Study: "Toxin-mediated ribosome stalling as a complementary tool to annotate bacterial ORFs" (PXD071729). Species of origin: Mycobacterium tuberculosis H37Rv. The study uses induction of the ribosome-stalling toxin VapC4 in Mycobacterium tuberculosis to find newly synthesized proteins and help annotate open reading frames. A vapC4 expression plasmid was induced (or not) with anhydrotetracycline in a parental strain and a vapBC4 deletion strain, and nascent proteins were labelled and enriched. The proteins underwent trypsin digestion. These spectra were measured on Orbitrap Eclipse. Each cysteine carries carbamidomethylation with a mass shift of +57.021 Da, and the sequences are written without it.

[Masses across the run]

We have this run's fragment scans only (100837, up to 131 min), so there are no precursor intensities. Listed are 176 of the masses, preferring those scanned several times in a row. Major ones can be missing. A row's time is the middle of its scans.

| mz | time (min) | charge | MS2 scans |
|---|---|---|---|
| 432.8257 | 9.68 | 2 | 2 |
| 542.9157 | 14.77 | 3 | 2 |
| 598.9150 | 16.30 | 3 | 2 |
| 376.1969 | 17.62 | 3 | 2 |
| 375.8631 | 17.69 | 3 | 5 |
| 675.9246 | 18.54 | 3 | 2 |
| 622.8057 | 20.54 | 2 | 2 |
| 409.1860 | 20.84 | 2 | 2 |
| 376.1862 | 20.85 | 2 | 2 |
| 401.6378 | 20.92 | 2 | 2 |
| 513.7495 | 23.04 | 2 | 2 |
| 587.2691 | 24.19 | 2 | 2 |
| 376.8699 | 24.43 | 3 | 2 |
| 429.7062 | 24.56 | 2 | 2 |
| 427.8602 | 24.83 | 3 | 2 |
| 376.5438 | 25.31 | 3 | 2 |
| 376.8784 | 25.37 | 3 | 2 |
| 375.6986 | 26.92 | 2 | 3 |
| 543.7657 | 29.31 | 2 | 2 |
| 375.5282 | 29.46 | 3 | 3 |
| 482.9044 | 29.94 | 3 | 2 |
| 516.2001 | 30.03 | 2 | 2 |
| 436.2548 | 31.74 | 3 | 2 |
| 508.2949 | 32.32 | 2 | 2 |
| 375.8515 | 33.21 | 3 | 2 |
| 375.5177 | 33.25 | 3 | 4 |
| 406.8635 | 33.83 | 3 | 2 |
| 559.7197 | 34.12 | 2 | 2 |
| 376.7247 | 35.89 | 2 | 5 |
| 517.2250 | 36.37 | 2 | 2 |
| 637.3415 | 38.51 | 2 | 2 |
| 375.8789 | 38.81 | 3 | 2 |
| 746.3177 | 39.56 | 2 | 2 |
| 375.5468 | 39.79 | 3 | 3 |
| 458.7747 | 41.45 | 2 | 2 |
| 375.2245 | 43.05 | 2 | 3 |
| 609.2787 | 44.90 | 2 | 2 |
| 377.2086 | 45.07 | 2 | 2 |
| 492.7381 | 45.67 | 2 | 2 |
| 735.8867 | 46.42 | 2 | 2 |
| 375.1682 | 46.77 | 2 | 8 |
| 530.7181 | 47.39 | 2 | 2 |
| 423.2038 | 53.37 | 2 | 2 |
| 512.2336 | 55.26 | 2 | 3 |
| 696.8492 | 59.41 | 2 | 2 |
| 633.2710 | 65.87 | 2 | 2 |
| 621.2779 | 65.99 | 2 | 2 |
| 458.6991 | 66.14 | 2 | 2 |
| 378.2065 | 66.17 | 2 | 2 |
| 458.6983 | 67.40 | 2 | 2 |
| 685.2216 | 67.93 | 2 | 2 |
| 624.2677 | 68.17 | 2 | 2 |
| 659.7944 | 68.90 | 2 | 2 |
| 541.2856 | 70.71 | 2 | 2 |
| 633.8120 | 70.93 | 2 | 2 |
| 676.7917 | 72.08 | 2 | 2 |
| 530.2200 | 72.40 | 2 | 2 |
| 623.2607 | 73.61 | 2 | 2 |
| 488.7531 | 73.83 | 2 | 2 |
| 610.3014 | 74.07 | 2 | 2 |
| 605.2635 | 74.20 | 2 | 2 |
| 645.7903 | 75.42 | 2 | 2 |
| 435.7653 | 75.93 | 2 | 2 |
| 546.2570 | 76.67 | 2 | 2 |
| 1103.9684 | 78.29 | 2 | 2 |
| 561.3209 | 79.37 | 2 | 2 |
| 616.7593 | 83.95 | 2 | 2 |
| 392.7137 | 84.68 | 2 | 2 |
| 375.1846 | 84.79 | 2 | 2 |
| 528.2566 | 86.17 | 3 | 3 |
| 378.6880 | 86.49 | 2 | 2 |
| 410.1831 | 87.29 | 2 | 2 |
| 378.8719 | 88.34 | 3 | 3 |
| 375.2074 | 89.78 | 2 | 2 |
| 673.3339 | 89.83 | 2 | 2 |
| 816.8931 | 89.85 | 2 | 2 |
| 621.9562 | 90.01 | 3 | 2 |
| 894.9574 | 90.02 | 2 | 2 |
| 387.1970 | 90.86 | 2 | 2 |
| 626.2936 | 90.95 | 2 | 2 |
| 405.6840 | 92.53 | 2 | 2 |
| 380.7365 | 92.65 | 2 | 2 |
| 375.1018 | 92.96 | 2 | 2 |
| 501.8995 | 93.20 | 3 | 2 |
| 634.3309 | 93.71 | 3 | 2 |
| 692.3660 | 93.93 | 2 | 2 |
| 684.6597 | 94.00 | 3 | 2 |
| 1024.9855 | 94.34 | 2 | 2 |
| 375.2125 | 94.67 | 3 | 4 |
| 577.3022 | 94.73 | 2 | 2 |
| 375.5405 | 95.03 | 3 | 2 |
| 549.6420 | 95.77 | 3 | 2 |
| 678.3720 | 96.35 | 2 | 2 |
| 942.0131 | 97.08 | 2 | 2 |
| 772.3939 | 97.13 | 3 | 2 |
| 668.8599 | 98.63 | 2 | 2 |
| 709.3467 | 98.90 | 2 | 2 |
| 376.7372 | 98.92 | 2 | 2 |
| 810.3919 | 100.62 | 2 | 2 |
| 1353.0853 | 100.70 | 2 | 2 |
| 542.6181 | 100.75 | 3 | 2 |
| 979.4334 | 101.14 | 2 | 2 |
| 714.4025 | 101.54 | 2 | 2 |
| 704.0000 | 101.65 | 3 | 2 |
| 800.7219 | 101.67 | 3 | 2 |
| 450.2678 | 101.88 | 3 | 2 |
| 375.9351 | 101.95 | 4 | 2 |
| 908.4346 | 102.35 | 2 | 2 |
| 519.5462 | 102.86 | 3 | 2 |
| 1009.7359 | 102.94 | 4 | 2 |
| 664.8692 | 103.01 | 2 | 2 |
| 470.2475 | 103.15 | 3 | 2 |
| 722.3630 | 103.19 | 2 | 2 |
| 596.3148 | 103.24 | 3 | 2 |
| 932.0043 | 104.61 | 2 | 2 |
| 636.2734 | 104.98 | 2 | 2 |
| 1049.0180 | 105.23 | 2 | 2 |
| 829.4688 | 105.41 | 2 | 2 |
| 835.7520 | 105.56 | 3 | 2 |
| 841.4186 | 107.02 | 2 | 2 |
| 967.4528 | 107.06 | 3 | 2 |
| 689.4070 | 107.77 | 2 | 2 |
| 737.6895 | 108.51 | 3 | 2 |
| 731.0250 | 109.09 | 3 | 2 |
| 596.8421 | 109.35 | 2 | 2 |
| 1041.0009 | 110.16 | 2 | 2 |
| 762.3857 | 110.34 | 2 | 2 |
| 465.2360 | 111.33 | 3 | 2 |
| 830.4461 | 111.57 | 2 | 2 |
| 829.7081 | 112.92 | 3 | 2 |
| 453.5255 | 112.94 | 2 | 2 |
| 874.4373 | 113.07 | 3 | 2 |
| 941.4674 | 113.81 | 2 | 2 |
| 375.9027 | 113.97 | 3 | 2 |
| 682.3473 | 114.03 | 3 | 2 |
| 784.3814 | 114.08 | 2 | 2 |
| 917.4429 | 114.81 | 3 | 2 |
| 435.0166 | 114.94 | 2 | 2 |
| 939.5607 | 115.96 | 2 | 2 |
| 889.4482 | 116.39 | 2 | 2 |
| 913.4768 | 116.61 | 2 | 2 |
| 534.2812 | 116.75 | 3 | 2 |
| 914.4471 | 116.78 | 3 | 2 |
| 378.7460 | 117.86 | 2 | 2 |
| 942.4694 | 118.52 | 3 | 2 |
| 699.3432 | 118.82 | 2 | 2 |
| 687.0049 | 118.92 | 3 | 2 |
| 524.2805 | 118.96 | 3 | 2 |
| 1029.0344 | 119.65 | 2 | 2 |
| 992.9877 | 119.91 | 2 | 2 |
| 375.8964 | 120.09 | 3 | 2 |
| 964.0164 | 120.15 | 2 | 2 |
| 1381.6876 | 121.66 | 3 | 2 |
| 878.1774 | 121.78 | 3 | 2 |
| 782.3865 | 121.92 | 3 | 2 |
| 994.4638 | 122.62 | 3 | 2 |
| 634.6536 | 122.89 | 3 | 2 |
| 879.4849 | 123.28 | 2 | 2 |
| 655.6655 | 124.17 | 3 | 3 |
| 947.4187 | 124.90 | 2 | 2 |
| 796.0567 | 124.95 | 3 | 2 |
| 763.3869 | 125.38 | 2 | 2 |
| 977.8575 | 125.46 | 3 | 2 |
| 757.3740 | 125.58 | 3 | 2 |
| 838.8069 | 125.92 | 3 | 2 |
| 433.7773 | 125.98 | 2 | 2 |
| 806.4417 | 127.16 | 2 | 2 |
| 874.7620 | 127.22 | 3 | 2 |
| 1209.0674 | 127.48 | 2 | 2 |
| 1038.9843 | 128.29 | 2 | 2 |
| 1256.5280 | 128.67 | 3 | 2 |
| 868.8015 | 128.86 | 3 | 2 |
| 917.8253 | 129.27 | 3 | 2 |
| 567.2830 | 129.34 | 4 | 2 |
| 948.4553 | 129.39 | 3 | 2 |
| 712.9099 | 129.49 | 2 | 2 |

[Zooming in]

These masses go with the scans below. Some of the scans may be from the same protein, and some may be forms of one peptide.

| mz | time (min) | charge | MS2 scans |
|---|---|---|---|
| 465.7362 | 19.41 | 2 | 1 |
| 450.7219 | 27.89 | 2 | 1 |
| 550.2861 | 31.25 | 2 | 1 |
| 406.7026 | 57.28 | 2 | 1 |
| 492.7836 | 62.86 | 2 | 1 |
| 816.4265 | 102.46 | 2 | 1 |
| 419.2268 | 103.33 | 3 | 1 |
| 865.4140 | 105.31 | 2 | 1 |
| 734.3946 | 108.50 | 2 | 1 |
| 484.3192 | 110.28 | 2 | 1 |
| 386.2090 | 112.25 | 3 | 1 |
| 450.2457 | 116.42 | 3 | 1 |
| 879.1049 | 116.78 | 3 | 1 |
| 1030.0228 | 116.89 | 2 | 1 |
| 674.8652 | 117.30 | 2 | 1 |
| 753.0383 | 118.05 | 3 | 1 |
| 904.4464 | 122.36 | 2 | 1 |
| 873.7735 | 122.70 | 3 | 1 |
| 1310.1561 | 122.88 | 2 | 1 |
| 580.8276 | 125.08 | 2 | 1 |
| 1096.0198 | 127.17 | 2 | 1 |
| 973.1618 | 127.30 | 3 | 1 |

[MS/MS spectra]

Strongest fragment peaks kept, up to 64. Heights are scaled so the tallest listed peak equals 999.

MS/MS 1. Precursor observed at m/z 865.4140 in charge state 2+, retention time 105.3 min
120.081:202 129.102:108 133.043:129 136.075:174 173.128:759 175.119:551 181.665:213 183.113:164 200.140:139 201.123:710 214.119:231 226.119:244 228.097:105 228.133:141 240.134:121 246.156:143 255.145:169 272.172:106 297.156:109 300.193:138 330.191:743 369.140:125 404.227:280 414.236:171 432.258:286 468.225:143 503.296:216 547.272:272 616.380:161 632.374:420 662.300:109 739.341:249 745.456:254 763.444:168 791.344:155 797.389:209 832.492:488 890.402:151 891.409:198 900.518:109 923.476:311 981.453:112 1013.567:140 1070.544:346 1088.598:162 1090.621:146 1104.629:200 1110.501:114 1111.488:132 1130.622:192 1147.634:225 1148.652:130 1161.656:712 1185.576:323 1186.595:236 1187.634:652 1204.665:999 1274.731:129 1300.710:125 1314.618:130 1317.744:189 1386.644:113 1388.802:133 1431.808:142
Ions assigned: 175.119 is y1, 404.227 is y3, 503.296 is y4, 616.380 is y5, 763.444 is y6, 923.476 is y7, 1070.544 is y8, 1185.576 is y9, 1314.618 is y10, 201.123 is b2, 183.113 is b2-H2O, 240.134 is b3-H2O, 173.128 is a2, 120.081 is F immonium, 133.043 is C(cam) immonium
Assignment: VTGSAEDFCFLVTQR
Match probability: 99%

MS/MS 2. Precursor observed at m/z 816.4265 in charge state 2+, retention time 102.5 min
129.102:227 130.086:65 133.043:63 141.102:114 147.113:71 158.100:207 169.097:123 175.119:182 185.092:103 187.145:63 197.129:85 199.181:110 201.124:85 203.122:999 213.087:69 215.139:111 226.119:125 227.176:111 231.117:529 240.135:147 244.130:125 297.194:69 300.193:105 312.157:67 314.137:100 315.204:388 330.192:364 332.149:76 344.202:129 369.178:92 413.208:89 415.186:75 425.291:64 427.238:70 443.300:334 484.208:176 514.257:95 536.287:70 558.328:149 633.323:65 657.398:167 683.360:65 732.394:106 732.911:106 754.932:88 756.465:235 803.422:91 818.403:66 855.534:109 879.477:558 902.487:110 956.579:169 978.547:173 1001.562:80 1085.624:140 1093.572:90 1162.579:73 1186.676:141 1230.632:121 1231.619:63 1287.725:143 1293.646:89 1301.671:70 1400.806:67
Ions assigned: 175.119 is y1, 536.287 is y4, 683.360 is y5, 879.477 is y7, 978.547 is y8, 1093.572 is y9, 1293.646 is y11
Assignment: VAPAAEDVPVFPTYR
Match probability: 90%
Likely also present: MVLTTETVVVDKPAK (2+, m/z 815.96): 147.113 is y1, 231.117 is b2, 315.204 is y3, 344.202 is b3, 443.300 is y4, 558.328 is y5, 657.398 is y6, 756.465 is y7, 855.534 is y8, 956.579 is y9, 1085.624 is y10, 1186.676 is y11, 1287.725 is y12, 1400.806 is y13

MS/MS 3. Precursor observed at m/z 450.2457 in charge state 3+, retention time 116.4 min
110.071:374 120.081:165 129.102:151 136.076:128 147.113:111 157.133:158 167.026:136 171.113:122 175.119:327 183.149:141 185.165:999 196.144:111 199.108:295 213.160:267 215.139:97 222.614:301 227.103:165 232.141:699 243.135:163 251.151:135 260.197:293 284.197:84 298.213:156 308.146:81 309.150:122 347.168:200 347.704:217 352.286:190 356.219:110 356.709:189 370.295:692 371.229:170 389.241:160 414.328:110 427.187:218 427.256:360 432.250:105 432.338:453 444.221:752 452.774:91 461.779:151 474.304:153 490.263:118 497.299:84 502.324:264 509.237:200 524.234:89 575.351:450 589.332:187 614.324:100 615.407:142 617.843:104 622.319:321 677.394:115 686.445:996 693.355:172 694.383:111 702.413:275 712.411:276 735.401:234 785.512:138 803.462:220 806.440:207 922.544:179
Ions assigned: 175.119 is y1, 232.141 is y2, 347.168 is y3, 444.221 is y4, 222.614 is y4++, 614.324 is y6, 251.151 is b2, 509.237 is b4, 622.319 is b5, 735.401 is b6, 806.440 is b7, 298.213 is int. LLA, 356.219 is int. ELL, 427.256 is int. ELLA, 110.071 is H immonium
Assignment: LHEELLAVPDGR
Match probability: 99%
Likely also present: LVAIIELK (2+, m/z 449.80): 147.113 is y1, 213.160 is b2, 260.197 is y2, 284.197 is b3, 389.241 is y3, 502.324 is y4, 615.407 is y5, 686.445 is y6, 785.512 is y7

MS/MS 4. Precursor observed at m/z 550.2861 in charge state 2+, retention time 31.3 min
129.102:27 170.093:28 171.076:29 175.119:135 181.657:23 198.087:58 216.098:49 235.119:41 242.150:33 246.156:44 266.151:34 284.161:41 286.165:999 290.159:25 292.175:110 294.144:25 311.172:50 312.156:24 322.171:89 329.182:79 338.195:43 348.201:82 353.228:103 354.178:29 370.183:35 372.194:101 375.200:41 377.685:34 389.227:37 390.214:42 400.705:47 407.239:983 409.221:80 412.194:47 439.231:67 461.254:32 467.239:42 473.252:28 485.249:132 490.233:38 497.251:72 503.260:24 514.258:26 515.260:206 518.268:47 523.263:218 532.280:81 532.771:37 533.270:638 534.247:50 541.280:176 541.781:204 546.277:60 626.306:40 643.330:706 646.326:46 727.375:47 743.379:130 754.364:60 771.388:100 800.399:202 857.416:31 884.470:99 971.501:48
Ions assigned: 175.119 is y1, 246.156 is y2, 409.221 is y3, 546.277 is y4, 643.330 is y5, 322.171 is y5++, 771.388 is y6, 884.470 is y7, 971.501 is y8, 216.098 is b2, 329.182 is b3, 626.306 is y5-NH3, 754.364 is y6-NH3, 377.685 is y6-NH3++, 198.087 is b2-H2O, 311.172 is b3-H2O, 312.156 is b3-NH3, 439.231 is b4-H2O, 541.280 is p-H2O++, 541.781 is p-NH3++
Assignment: QSLQPHYAR
Match probability: 99%

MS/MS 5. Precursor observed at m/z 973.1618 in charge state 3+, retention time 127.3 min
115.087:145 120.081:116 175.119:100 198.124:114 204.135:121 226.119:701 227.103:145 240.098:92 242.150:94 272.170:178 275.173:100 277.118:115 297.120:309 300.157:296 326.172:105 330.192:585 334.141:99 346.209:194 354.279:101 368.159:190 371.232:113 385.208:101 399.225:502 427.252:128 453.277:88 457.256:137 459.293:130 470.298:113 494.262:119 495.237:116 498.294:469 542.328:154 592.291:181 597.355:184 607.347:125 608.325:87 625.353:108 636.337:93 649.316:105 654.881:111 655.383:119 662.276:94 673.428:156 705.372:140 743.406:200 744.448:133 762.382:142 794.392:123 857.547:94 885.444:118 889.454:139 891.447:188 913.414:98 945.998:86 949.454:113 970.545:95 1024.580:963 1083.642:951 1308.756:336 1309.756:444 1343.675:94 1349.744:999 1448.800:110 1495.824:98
Ions assigned: 204.135 is y2, 275.173 is y3, 346.209 is y4, 459.293 is y5, 673.428 is y7, 857.547 is y9, 1083.642 is y11, 542.328 is y11++, 1308.756 is y13, 654.881 is y13++, 662.276 is b6, 913.414 is b9, 597.355 is y12-H2O++, 945.998 is y18-NH3++, 240.098 is b2-H2O, 297.120 is b3-H2O, 368.159 is b4-H2O, 334.141 is int. FEG, 495.237 is int. PPWN, 592.291 is int. PPPWN, 625.353 is int. PELATL, 636.337 is int. PQPELA, 705.372 is int. PPPWNI, 120.081 is F immonium, 655.383 is y13++ 13C, 1309.756 is y13 13C
Assignment: EQGAFEGPPPWNIGEPQPELATLIAAGK
Match probability: 90%
Likely also present: ADLVVVPLDPALPITEQR (2+, m/z 973.55): 175.119 is y1, 300.157 is b3, 399.225 is b4, 498.294 is b5, 743.406 is y6, 1024.580 is y9, 1349.744 is y12

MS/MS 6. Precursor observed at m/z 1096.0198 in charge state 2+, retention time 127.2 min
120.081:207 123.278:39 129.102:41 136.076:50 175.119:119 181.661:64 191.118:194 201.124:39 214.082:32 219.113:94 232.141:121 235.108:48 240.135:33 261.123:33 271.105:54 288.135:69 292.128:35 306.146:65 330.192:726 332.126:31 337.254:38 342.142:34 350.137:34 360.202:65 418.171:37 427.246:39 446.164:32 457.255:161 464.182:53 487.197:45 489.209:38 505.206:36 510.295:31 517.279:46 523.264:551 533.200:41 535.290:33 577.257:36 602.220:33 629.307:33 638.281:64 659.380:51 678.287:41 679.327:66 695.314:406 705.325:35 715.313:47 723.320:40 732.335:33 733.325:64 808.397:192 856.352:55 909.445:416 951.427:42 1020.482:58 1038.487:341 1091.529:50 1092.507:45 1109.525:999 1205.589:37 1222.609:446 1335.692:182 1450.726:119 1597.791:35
Ions assigned: 175.119 is y1, 232.141 is y2, 360.202 is y3, 523.264 is y4, 695.314 is y6, 808.397 is y7, 909.445 is y8, 1038.487 is y9, 1109.525 is y10, 1222.609 is y11, 1335.692 is y12, 1450.726 is y13, 1597.791 is y14, 219.113 is b2, 306.146 is b3, 856.352 is b9, 678.287 is y6-NH3, 1020.482 is y9-H2O, 1092.507 is y10-NH3, 1205.589 is y11-NH3, 288.135 is b3-H2O, 489.209 is b6-H2O, 951.427 is b10-H2O, 191.118 is a2, 235.108 is int. FS, 292.128 is int. YQ, 332.126 is int. SFD-H2O, 350.137 is int. SFD, 464.182 is int. GDYQ, 120.081 is F immonium, 136.076 is Y immonium
Assignment: AFSSGGSFDLIAETIGDYQGR
Match probability: 99%

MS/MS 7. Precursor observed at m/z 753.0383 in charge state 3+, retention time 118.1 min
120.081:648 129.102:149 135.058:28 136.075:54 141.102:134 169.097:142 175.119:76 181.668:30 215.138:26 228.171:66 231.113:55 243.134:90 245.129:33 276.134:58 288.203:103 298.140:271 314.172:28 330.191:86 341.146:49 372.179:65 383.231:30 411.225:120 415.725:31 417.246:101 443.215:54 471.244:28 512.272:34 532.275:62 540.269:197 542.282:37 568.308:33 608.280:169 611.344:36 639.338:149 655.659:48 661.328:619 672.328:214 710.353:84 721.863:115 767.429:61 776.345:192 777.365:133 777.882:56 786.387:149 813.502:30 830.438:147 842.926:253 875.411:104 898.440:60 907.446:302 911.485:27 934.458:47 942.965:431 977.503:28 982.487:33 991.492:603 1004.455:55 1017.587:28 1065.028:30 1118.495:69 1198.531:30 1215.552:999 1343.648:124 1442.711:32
Ions assigned: 175.119 is y1, 288.203 is y2, 417.246 is y3, 532.275 is y4, 776.345 is y6, 875.411 is y7, 1004.455 is y8, 1118.495 is y9, 1215.552 is y10, 608.280 is y10++, 1343.648 is y11, 672.328 is y11++, 1442.711 is y12, 721.863 is y12++, 786.387 is y13++, 842.926 is y14++, 907.446 is y15++, 942.965 is y16++, 991.492 is y17++, 661.328 is y17+++, 1065.028 is y18++, 710.353 is y18+++, 276.134 is b3, 1198.531 is y10-NH3, 898.440 is y15-H2O++, 934.458 is y16-NH3++, 982.487 is y17-H2O++, 141.102 is int. PA-CO, 169.097 is int. PA, 215.138 is int. EL-CO, 228.171 is int. VK, 243.134 is int. EL, 245.129 is int. FP, 298.140 is int. PAE, 314.172 is int. AEL, 341.146 is int. PNE, 372.179 is int. ELE, 411.225 is int. PAEL, 443.215 is int. AELE, 471.244 is int. ELEV, 540.269 is int. PAELE, 639.338 is int. PAELEV, 120.081 is F immonium
Assignment: GAFPAELEVKPNEVDEDELR
Match probability: 99%

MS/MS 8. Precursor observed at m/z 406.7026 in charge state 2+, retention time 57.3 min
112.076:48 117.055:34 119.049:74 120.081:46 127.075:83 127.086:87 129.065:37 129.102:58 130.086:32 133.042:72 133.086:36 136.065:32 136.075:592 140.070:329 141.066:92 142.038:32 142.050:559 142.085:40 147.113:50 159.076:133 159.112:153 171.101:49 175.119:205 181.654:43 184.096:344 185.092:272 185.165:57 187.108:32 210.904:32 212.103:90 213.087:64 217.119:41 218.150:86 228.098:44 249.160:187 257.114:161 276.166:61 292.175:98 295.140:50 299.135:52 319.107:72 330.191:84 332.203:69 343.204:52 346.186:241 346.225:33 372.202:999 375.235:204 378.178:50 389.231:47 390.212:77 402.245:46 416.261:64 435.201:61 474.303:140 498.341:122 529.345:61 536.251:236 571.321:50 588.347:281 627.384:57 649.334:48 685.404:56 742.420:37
Ions assigned: 147.113 is y1, 218.150 is y2, 378.178 is y3, 435.201 is y4, 536.251 is y5, 649.334 is y6, 129.102 is y1-H2O, 130.086 is y1-NH3, 249.160 is a2, 133.042 is C(cam) immonium, 136.075 is Y immonium
Assignment: YLTGCAK
Match probability: 99%
Likely also present: AGPNVVTR (2+, m/z 407.23): 129.065 is b2, 175.119 is y1, 276.166 is y2, 375.235 is y3, 474.303 is y4, 588.347 is y5, 742.420 is y7

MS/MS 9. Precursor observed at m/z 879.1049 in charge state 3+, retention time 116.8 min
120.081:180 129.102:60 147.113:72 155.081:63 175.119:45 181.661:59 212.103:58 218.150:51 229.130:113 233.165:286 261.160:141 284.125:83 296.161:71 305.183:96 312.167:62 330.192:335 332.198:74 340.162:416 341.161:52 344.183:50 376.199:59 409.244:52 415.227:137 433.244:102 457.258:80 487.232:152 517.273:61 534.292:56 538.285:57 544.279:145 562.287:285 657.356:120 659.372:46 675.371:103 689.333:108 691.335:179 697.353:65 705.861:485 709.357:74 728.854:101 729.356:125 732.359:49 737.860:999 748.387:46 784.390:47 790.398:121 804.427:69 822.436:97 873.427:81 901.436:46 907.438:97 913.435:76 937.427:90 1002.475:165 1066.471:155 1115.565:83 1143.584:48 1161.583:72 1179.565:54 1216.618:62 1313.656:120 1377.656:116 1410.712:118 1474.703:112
Ions assigned: 147.113 is y1, 218.150 is y2, 305.183 is y3, 691.335 is y6, 790.398 is y7, 937.427 is y8, 1066.471 is y9, 1179.565 is y10, 1377.656 is y12, 689.333 is y12++, 1474.703 is y13, 737.860 is y13++, 907.438 is y17++, 261.160 is b2, 332.198 is b3, 433.244 is b4, 562.287 is b5, 675.371 is b6, 822.436 is b7, 1161.583 is b11, 129.102 is y1-H2O, 415.227 is y4-H2O, 1002.475 is y9-CH4SO, 1115.565 is y10-CH4SO, 1313.656 is y12-CH4SO, 1410.712 is y13-CH4SO, 705.861 is y13-CH4SO++, 728.854 is y13-H2O++, 729.356 is y13-NH3++, 544.279 is b5-H2O, 657.356 is b6-H2O, 804.427 is b7-H2O, 1143.584 is b11-H2O, 233.165 is a2, 534.292 is a5, 873.427 is p-NH3+++, 155.081 is int. PG, 212.103 is int. PGG, 296.161 is int. PPT, 340.162 is int. PGGQ, 344.183 is int. TEI, 409.244 is int. PPTI, 538.285 is int. PPTIE, 120.081 is F immonium
Assignment: FIATEIFPGGQPPTIEM[+15.9949]VEEQSAK
Match probability: 99%

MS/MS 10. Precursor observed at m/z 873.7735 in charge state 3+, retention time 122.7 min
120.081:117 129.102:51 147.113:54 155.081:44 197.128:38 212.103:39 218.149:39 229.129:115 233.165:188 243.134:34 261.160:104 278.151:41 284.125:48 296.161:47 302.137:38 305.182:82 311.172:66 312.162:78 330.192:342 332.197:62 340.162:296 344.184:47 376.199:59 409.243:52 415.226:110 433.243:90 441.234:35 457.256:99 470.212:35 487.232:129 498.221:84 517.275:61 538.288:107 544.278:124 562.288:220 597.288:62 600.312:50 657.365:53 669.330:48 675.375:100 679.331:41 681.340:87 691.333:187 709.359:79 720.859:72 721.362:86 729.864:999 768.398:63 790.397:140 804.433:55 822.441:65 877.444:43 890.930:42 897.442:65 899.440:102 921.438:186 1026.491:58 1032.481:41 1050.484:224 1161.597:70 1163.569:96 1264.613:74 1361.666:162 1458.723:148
Compared with scan 9, the neutral mass is about 15.99 Da lighter. Shared peaks include that scan's b6, b7, b11, y1, y2, y3, y6 and y7. Moved by the same mass, divided by the ion's charge: that scan's y8 to 921.438, y9 to 1050.484, y10 to 1163.569, y12 to 1361.666, y12++ to 681.340.
Ions assigned: 147.113 is y1, 218.149 is y2, 305.182 is y3, 691.333 is y6, 790.397 is y7, 921.438 is y8, 1050.484 is y9, 1163.569 is y10, 1264.613 is y11, 1361.666 is y12, 681.340 is y12++, 1458.723 is y13, 729.864 is y13++, 899.440 is y17++, 261.160 is b2, 332.197 is b3, 433.243 is b4, 562.288 is b5, 675.375 is b6, 822.441 is b7, 1161.597 is b11, 129.102 is y1-H2O, 1032.481 is y9-H2O, 720.859 is y13-H2O++, 890.930 is y17-NH3++, 544.278 is b5-H2O, 657.365 is b6-H2O, 804.433 is b7-H2O, 233.165 is a2, 155.081 is int. PG, 212.103 is int. PGG, 243.134 is int. EI, 278.151 is int. PPT-H2O, 284.125 is int. ATE-H2O, 296.161 is int. PPT, 302.137 is int. ATE, 340.162 is int. PGGQ, 344.184 is int. TEI, 409.243 is int. PPTI, 441.234 is int. PTIE, 538.288 is int. PPTIE, 669.330 is int. PPTIEM, 120.081 is F immonium, 721.362 is y13-H2O++ 13C
Assignment: FIATEIFPGGQPPTIEMVEEQSAK
Match probability: 99%

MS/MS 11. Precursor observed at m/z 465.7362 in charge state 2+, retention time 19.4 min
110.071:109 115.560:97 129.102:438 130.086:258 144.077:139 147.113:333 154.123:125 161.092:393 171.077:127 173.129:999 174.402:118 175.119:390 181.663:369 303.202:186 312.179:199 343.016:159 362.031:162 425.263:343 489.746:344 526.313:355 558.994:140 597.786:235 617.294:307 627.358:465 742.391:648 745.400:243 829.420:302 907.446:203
Ions assigned: 175.119 is y1, 312.179 is y2, 425.263 is y3, 526.313 is y4, 627.358 is y5, 742.391 is y6, 829.420 is y7, 171.077 is b2-H2O, 161.092 is a2, 110.071 is H immonium
Assignment: TSDTTLHR
Match probability: 99%

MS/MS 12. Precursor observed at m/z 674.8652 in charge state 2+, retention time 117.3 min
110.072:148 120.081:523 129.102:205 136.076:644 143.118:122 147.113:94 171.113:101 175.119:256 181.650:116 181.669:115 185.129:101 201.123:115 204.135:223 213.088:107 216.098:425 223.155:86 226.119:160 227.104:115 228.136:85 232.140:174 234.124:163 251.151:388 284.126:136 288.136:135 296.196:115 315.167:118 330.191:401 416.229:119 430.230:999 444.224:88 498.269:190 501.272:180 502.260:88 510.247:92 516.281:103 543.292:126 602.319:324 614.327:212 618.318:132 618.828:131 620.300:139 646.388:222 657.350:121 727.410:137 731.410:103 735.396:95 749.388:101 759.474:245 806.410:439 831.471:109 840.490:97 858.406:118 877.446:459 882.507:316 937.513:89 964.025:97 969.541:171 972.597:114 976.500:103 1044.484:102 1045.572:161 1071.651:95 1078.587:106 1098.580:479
The same neutral mass as scan 3, at another charge. The peaks in common include scan 3's b2, b6, y1, y2, y4 and y6.
Ions assigned: 175.119 is y1, 232.140 is y2, 444.224 is y4, 543.292 is y5, 614.327 is y6, 727.410 is y7, 840.490 is y8, 969.541 is y9, 1098.580 is y10, 618.318 is y11++, 251.151 is b2, 735.396 is b6, 223.155 is a2, 110.072 is H immonium
Assignment: LHEELLAVPDGR
Match probability: 99%
Likely also present: TNVSKPVVGYVAGFTAPEGK (3+, m/z 674.36): 147.113 is y1, 204.135 is y2, 216.098 is b2, 315.167 is b3, 430.230 is y4, 602.319 is y6, 749.388 is y7, 806.410 is y8, 877.446 is y9, 882.507 is b9, 1045.572 is b10

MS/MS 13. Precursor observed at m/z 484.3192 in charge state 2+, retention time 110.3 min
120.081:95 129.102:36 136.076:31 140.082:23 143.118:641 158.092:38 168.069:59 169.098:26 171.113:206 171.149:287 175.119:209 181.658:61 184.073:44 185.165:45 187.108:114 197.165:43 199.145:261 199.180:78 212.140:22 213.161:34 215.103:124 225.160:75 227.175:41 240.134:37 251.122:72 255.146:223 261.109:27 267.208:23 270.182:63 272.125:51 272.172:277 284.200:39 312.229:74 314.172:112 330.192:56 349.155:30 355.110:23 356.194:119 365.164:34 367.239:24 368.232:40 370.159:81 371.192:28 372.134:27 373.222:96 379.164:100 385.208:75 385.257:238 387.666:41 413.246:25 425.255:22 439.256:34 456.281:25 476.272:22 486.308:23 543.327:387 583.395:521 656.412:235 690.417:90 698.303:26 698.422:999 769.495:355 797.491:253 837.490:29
Ions assigned: 175.119 is y1, 373.222 is y3, 486.308 is y4, 543.327 is y5, 656.412 is y6, 769.495 is y7, 385.257 is y7++, 199.145 is b2, 312.229 is b3, 158.092 is y1-NH3, 356.194 is y3-NH3, 171.149 is a2, 284.200 is int. LLG
Assignment: VVLLGIPTR
Match probability: 95%
Likely also present: GLVDVVIPR (2+, m/z 484.30): 171.113 is b2, 270.182 is b3, 272.172 is y2, 385.208 is b4, 583.395 is y5, 698.422 is y6, 797.491 is y7

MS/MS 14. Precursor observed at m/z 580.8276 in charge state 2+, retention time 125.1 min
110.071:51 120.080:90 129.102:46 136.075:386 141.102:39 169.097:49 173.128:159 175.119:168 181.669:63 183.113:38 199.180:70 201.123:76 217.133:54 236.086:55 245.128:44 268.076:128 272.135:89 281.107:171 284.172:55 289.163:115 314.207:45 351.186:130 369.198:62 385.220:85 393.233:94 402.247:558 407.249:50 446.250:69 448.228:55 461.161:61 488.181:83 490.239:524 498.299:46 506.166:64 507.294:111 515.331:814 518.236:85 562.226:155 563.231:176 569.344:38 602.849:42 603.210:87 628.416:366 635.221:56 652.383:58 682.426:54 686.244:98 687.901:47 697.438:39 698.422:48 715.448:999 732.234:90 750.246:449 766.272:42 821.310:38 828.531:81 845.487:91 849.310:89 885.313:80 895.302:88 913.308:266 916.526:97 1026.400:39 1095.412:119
Ions assigned: 284.172 is y2, 569.344 is y5, 682.426 is y6, 845.487 is y7, 916.526 is y8, 507.294 is y9++, 245.128 is b2, 129.102 is y1-H2O, 217.133 is a2, 110.071 is H immonium, 120.080 is F immonium, 136.075 is Y immonium
Assignment: FPAYLLTAHK
Match probability: 90%
Likely also present: M[+15.9949]PCTEDYLSLILNR (3+, m/z 580.95): 175.119 is y1, 289.163 is y2, 402.247 is y3, 515.331 is y4, 628.416 is y5, 635.221 is b5, 715.448 is y6, 750.246 is b6, 828.531 is y7, 913.308 is b7

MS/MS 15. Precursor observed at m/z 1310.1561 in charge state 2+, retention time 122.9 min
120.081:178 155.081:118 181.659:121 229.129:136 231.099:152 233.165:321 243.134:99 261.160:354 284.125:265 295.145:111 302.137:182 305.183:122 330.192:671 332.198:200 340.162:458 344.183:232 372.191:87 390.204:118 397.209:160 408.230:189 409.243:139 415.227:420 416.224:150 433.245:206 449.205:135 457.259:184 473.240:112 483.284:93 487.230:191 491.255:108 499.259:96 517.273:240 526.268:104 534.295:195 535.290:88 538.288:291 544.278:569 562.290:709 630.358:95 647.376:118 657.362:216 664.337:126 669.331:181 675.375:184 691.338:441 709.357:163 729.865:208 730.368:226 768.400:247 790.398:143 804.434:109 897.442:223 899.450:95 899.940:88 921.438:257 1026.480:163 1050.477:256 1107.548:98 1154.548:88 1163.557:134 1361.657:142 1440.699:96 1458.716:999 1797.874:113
Same neutral mass as scan 10, at another charge and at about the same time. Shared peaks include scan 10's y7, y8, y9, y10, y12, y13, y13++ and y17++.
Ions assigned: 305.183 is y3, 691.338 is y6, 790.398 is y7, 921.438 is y8, 1050.477 is y9, 1163.557 is y10, 1361.657 is y12, 1458.716 is y13, 729.865 is y13++, 1797.874 is y17, 899.450 is y17++, 261.160 is b2, 332.198 is b3, 433.245 is b4, 562.290 is b5, 675.375 is b6, 1440.699 is y13-H2O, 544.278 is b5-H2O, 657.362 is b6-H2O, 804.434 is b7-H2O, 233.165 is a2, 534.295 is a5, 647.376 is a6, 155.081 is int. PG, 231.099 is int. TE, 243.134 is int. EI, 284.125 is int. ATE-H2O, 302.137 is int. ATE, 340.162 is int. PGGQ, 344.183 is int. TEI, 372.191 is int. EIF-H2O, 390.204 is int. EIF, 409.243 is int. PPTI, 491.255 is int. TEIF, 538.288 is int. PPTIE, 669.331 is int. PPTIEM, 120.081 is F immonium, 730.368 is y13++ 13C
Assignment: FIATEIFPGGQPPTIEMVEEQSAK
Match probability: 99%

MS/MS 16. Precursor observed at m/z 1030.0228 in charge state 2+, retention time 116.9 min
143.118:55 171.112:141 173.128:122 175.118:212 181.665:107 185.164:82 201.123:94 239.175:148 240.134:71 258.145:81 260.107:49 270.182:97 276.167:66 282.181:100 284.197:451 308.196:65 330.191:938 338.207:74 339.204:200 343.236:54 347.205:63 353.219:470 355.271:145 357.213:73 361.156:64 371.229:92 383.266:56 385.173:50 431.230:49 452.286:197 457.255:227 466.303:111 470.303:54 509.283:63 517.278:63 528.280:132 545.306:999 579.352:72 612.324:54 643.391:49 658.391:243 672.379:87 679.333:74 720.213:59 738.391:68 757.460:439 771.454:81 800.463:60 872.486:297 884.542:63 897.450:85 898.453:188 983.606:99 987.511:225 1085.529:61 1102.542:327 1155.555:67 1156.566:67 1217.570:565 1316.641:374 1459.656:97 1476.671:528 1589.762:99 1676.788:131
Ions assigned: 175.118 is y1, 276.167 is y2, 347.205 is y3, 545.306 is y5, 658.391 is y6, 757.460 is y7, 872.486 is y8, 987.511 is y9, 1102.542 is y10, 1217.570 is y11, 1316.641 is y12, 1476.671 is y13, 1589.762 is y14, 1676.788 is y15, 171.112 is b2, 284.197 is b3, 383.266 is b4, 470.303 is b5, 431.230 is y4-NH3, 528.280 is y5-NH3, 1459.656 is y13-NH3, 452.286 is b5-H2O, 143.118 is a2, 355.271 is a4, 173.128 is int. SI-CO, 201.123 is int. SI, 260.107 is int. CV, 270.182 is int. GLV, 357.213 is int. GLVS, 361.156 is int. SIC
Assignment: IGLVSICVDDDDVLPTATR
Match probability: 99%

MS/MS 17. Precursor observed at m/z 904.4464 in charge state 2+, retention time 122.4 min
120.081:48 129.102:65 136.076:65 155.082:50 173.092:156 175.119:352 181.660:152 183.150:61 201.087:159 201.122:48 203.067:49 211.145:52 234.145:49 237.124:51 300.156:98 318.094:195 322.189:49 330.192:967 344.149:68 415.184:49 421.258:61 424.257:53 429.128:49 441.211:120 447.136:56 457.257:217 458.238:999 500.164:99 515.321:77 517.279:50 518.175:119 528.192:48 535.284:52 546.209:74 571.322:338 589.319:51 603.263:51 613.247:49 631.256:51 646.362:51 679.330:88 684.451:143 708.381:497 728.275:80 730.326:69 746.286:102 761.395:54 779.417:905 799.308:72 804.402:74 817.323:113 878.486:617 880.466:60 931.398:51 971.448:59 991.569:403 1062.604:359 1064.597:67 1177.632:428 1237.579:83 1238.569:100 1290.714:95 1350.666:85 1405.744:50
Ions assigned: 175.119 is y1, 458.238 is y4, 571.322 is y5, 708.381 is y6, 779.417 is y7, 878.486 is y8, 991.569 is y9, 1062.604 is y10, 1177.632 is y11, 589.319 is y11++, 1290.714 is y12, 1405.744 is y13, 804.402 is y15++, 201.087 is b2, 518.175 is b5, 631.256 is b6, 746.286 is b7, 817.323 is b8, 1237.579 is b12, 1350.666 is b13, 441.211 is y4-NH3, 500.164 is b5-H2O, 613.247 is b6-H2O, 728.275 is b7-H2O, 799.308 is b8-H2O, 173.092 is a2, 603.263 is a6, 183.150 is int. LP-CO, 203.067 is int. SD, 211.145 is int. LP, 300.156 is int. LDA, 318.094 is int. SDD, 322.189 is int. AHL, 415.184 is int. DLDA, 421.258 is int. LVAH, 447.136 is int. ESDD
Assignment: AESDDLDALVAHLPADR
Match probability: 99%

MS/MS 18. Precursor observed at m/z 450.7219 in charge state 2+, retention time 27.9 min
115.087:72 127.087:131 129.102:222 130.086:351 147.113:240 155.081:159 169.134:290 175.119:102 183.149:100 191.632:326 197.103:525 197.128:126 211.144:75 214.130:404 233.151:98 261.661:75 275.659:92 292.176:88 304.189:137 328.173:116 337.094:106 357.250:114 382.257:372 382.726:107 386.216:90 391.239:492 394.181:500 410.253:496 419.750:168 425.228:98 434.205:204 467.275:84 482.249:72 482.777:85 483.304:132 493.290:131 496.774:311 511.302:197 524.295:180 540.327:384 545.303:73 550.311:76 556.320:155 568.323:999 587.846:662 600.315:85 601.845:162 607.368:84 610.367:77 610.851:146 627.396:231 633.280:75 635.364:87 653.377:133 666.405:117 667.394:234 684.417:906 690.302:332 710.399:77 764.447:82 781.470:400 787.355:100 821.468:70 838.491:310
Ions assigned: 175.119 is y1, 633.280 is y6, 690.302 is y7, 787.355 is y8, 394.181 is y8++, 211.144 is b2, 183.149 is a2
Assignment: LPGGCGSPR
Match probability: 90%
Likely also present: GRPVTGPGNRPLK (3+, m/z 450.27): 147.113 is y1, 214.130 is b2, 357.250 is y3, 410.253 is b4, 511.302 is b5, 568.323 is b6, 627.396 is y5, 684.417 is y6, 781.470 is y7, 838.491 is y8

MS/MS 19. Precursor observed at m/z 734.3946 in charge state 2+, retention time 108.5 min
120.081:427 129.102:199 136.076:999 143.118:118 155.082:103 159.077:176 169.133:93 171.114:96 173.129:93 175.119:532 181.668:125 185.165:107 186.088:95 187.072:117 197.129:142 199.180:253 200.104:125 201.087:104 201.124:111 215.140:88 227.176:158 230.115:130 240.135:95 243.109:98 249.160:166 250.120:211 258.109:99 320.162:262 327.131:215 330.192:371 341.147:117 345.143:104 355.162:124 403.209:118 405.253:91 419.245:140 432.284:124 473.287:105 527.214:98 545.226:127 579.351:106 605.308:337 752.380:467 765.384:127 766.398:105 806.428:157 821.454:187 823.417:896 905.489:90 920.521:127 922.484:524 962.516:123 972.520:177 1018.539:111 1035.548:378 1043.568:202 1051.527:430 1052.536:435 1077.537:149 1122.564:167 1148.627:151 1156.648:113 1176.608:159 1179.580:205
Ions assigned: 432.284 is y4, 579.351 is y5, 821.454 is y7, 920.521 is y8, 1035.548 is y9, 1148.627 is y10, 320.162 is b3, 201.124 is y2-NH3, 129.102 is a2, 120.081 is F immonium, 136.076 is Y immonium
Assignment: VGYIDVNQFTLAK
Match probability: 99%
Likely also present: ADTGAEVAFGELMR (2+, m/z 733.85): 175.119 is y1, 187.072 is b2, 345.143 is b4, 419.245 is y3, 605.308 is y5, 752.380 is y6, 823.417 is y7, 922.484 is y8, 1051.527 is y9, 1122.564 is y10, 1179.580 is y11

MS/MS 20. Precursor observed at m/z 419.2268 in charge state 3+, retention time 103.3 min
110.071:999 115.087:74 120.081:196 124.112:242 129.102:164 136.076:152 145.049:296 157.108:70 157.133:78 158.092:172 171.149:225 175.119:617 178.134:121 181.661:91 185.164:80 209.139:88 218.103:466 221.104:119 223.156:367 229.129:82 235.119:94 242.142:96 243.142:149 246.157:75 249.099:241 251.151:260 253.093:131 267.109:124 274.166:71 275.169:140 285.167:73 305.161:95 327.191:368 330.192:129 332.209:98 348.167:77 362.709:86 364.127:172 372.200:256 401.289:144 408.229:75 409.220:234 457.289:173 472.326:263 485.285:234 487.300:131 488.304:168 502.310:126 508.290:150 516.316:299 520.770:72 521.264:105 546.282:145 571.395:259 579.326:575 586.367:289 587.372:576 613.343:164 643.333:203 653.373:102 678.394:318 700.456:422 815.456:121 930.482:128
Against scan 4, the neutral mass is about 156.10 Da heavier. The peaks in common include that scan's y1, y2, y3, y4 and y5. Moved by the same mass: scan 4's b2 to 372.200 (b3 here), b3 to 485.285 (b4 here).
Ions assigned: 175.119 is y1, 246.157 is y2, 409.220 is y3, 546.282 is y4, 643.333 is y5, 285.167 is b2, 372.200 is b3, 485.285 is b4, 243.142 is b4++, 613.343 is b5, 157.108 is y1-H2O, 158.092 is y1-NH3, 229.129 is y2-NH3, 457.289 is a4, 110.071 is H immonium, 136.076 is Y immonium
Assignment: RQSLQPHYAR
Match probability: 99%
Likely also present: VVQDHVASVFR (3+, m/z 419.56): 508.290 is y4, 579.326 is y5, 678.394 is y6, 815.456 is y7, 930.482 is y8

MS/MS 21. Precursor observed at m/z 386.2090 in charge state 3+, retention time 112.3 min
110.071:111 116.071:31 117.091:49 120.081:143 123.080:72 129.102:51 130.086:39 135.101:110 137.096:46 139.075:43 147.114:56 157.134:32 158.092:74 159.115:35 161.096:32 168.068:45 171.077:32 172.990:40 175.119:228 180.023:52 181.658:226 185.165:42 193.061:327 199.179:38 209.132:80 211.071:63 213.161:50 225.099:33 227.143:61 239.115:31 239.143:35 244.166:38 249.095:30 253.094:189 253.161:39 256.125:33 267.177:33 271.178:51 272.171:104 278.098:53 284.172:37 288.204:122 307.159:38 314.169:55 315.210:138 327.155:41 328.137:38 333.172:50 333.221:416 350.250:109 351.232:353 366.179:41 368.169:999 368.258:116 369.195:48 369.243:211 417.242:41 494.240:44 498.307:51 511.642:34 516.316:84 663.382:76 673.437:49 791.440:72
Ions assigned: 175.119 is y1, 288.204 is y2, 516.316 is y4, 663.382 is y5, 791.440 is y6, 366.179 is b3, 494.240 is b4, 158.092 is y1-NH3, 271.178 is y2-NH3, 498.307 is y4-H2O, 110.071 is H immonium, 120.081 is F immonium
Assignment: LDHQFEVIR
Match probability: 99%

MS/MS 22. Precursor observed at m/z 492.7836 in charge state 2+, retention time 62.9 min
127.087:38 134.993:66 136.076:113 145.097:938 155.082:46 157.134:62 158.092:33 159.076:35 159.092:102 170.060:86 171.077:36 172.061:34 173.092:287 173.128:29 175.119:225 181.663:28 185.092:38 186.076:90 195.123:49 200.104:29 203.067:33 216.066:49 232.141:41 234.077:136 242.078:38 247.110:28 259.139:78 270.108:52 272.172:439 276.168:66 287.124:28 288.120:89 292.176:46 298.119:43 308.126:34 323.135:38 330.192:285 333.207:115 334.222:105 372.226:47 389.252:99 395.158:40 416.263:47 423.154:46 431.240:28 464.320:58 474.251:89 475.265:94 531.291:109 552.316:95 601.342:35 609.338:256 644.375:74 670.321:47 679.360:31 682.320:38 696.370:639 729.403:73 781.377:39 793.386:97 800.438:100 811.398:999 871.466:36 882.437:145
Ions assigned: 175.119 is y1, 601.342 is y5, 729.403 is y7, 800.438 is y8, 158.092 is y1-NH3, 157.134 is a2
Assignment: LAAGAQNAIR
Match probability: 90%
Likely also present: TADSGYLTR (2+, m/z 492.24): 173.092 is b2, 276.168 is y2, 288.120 is b3, 389.252 is y3, 552.316 is y4, 609.338 is y5, 696.370 is y6, 811.398 is y7, 882.437 is y8

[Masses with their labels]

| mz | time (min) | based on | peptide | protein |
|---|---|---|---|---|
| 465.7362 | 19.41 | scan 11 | TSDTTLHR | Rv3168 |
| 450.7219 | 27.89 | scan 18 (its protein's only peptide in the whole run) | LPGGCGSPR | SnoaL-like domain-containing protein (O53322) (rests on one peptide) |
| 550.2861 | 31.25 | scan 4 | QSLQPHYAR | mmaA2 |
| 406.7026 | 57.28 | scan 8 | YLTGCAK | mmaA2 (or a close relative) |
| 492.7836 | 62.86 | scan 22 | LAAGAQNAIR | echA15 |
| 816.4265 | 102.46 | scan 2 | VAPAAEDVPVFPTYR | Rv3168 |
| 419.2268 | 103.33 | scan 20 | RQSLQPHYAR | mmaA2 |
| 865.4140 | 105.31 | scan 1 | VTGSAEDFCFLVTQR | Rv0036c |
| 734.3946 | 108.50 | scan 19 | VGYIDVNQFTLAK | mmaA2 |
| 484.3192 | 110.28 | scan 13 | VVLLGIPTR | pyrR |
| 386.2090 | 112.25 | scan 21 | LDHQFEVIR | Rv3168 |
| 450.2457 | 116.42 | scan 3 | LHEELLAVPDGR | Rv0036c |
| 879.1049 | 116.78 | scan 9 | FIATEIFPGGQPPTIEM[+15.9949]VEEQSAK | mmaA2 |
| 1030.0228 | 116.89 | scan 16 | IGLVSICVDDDDVLPTATR | echA15 |
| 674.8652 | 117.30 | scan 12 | LHEELLAVPDGR | Rv0036c |
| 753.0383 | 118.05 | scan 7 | GAFPAELEVKPNEVDEDELR | 2-heptyl-1-hydroxyquinolin-4(1H)-one methyltransferase (O69667) |
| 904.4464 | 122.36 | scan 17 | AESDDLDALVAHLPADR | Rv0036c |
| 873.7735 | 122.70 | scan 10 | FIATEIFPGGQPPTIEMVEEQSAK | mmaA2 |
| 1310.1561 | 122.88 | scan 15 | FIATEIFPGGQPPTIEMVEEQSAK | mmaA2 |
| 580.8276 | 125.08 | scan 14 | FPAYLLTAHK | 2-heptyl-1-hydroxyquinolin-4(1H)-one methyltransferase (O69667) |
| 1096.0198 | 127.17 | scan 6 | AFSSGGSFDLIAETIGDYQGR | echA15 |
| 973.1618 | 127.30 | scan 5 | EQGAFEGPPPWNIGEPQPELATLIAAGK | 2-heptyl-1-hydroxyquinolin-4(1H)-one methyltransferase (O69667) |

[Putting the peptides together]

- Scans 1, 3, 12 and 17: 3 peptides of Uncharacterized protein Rv0036c (Rv0036c, P9WM91). These scans cover residues 13-29, 106-117 and 210-224 of its 257 residues.
- Scans 2, 11 and 21: 3 peptides of Putative aminoglycoside phosphotransferase (Rv3168, P9WI99). These scans cover residues 80-103 and 194-201 of its 378 residues.
- Scans 4, 8, 9, 10, 15, 19 and 20: 5 peptides of Cyclopropane mycolic acid synthase MmaA2 (mmaA2, Q79FX6). These scans cover residues 194-217, 225-234, 265-271 and 275-287 of its 287 residues. 1 of the peptides could also come from a close relative.
- Scans 5, 7 and 14: 3 peptides of 2-heptyl-1-hydroxyquinolin-4(1H)-one methyltransferase (Rv3699, O69667). These scans cover residues 14-41, 155-174 and 222-231 of its 233 residues.
- Scans 6, 16 and 22: 3 peptides of Probable enoyl-CoA hydratase EchA15 (Enoyl hydrase) (Unsaturated acyl-CoA hydratase) (Crotonase) (echA15, I6YA03). These scans cover residues 69-89, 186-204 and 209-218 of its 276 residues.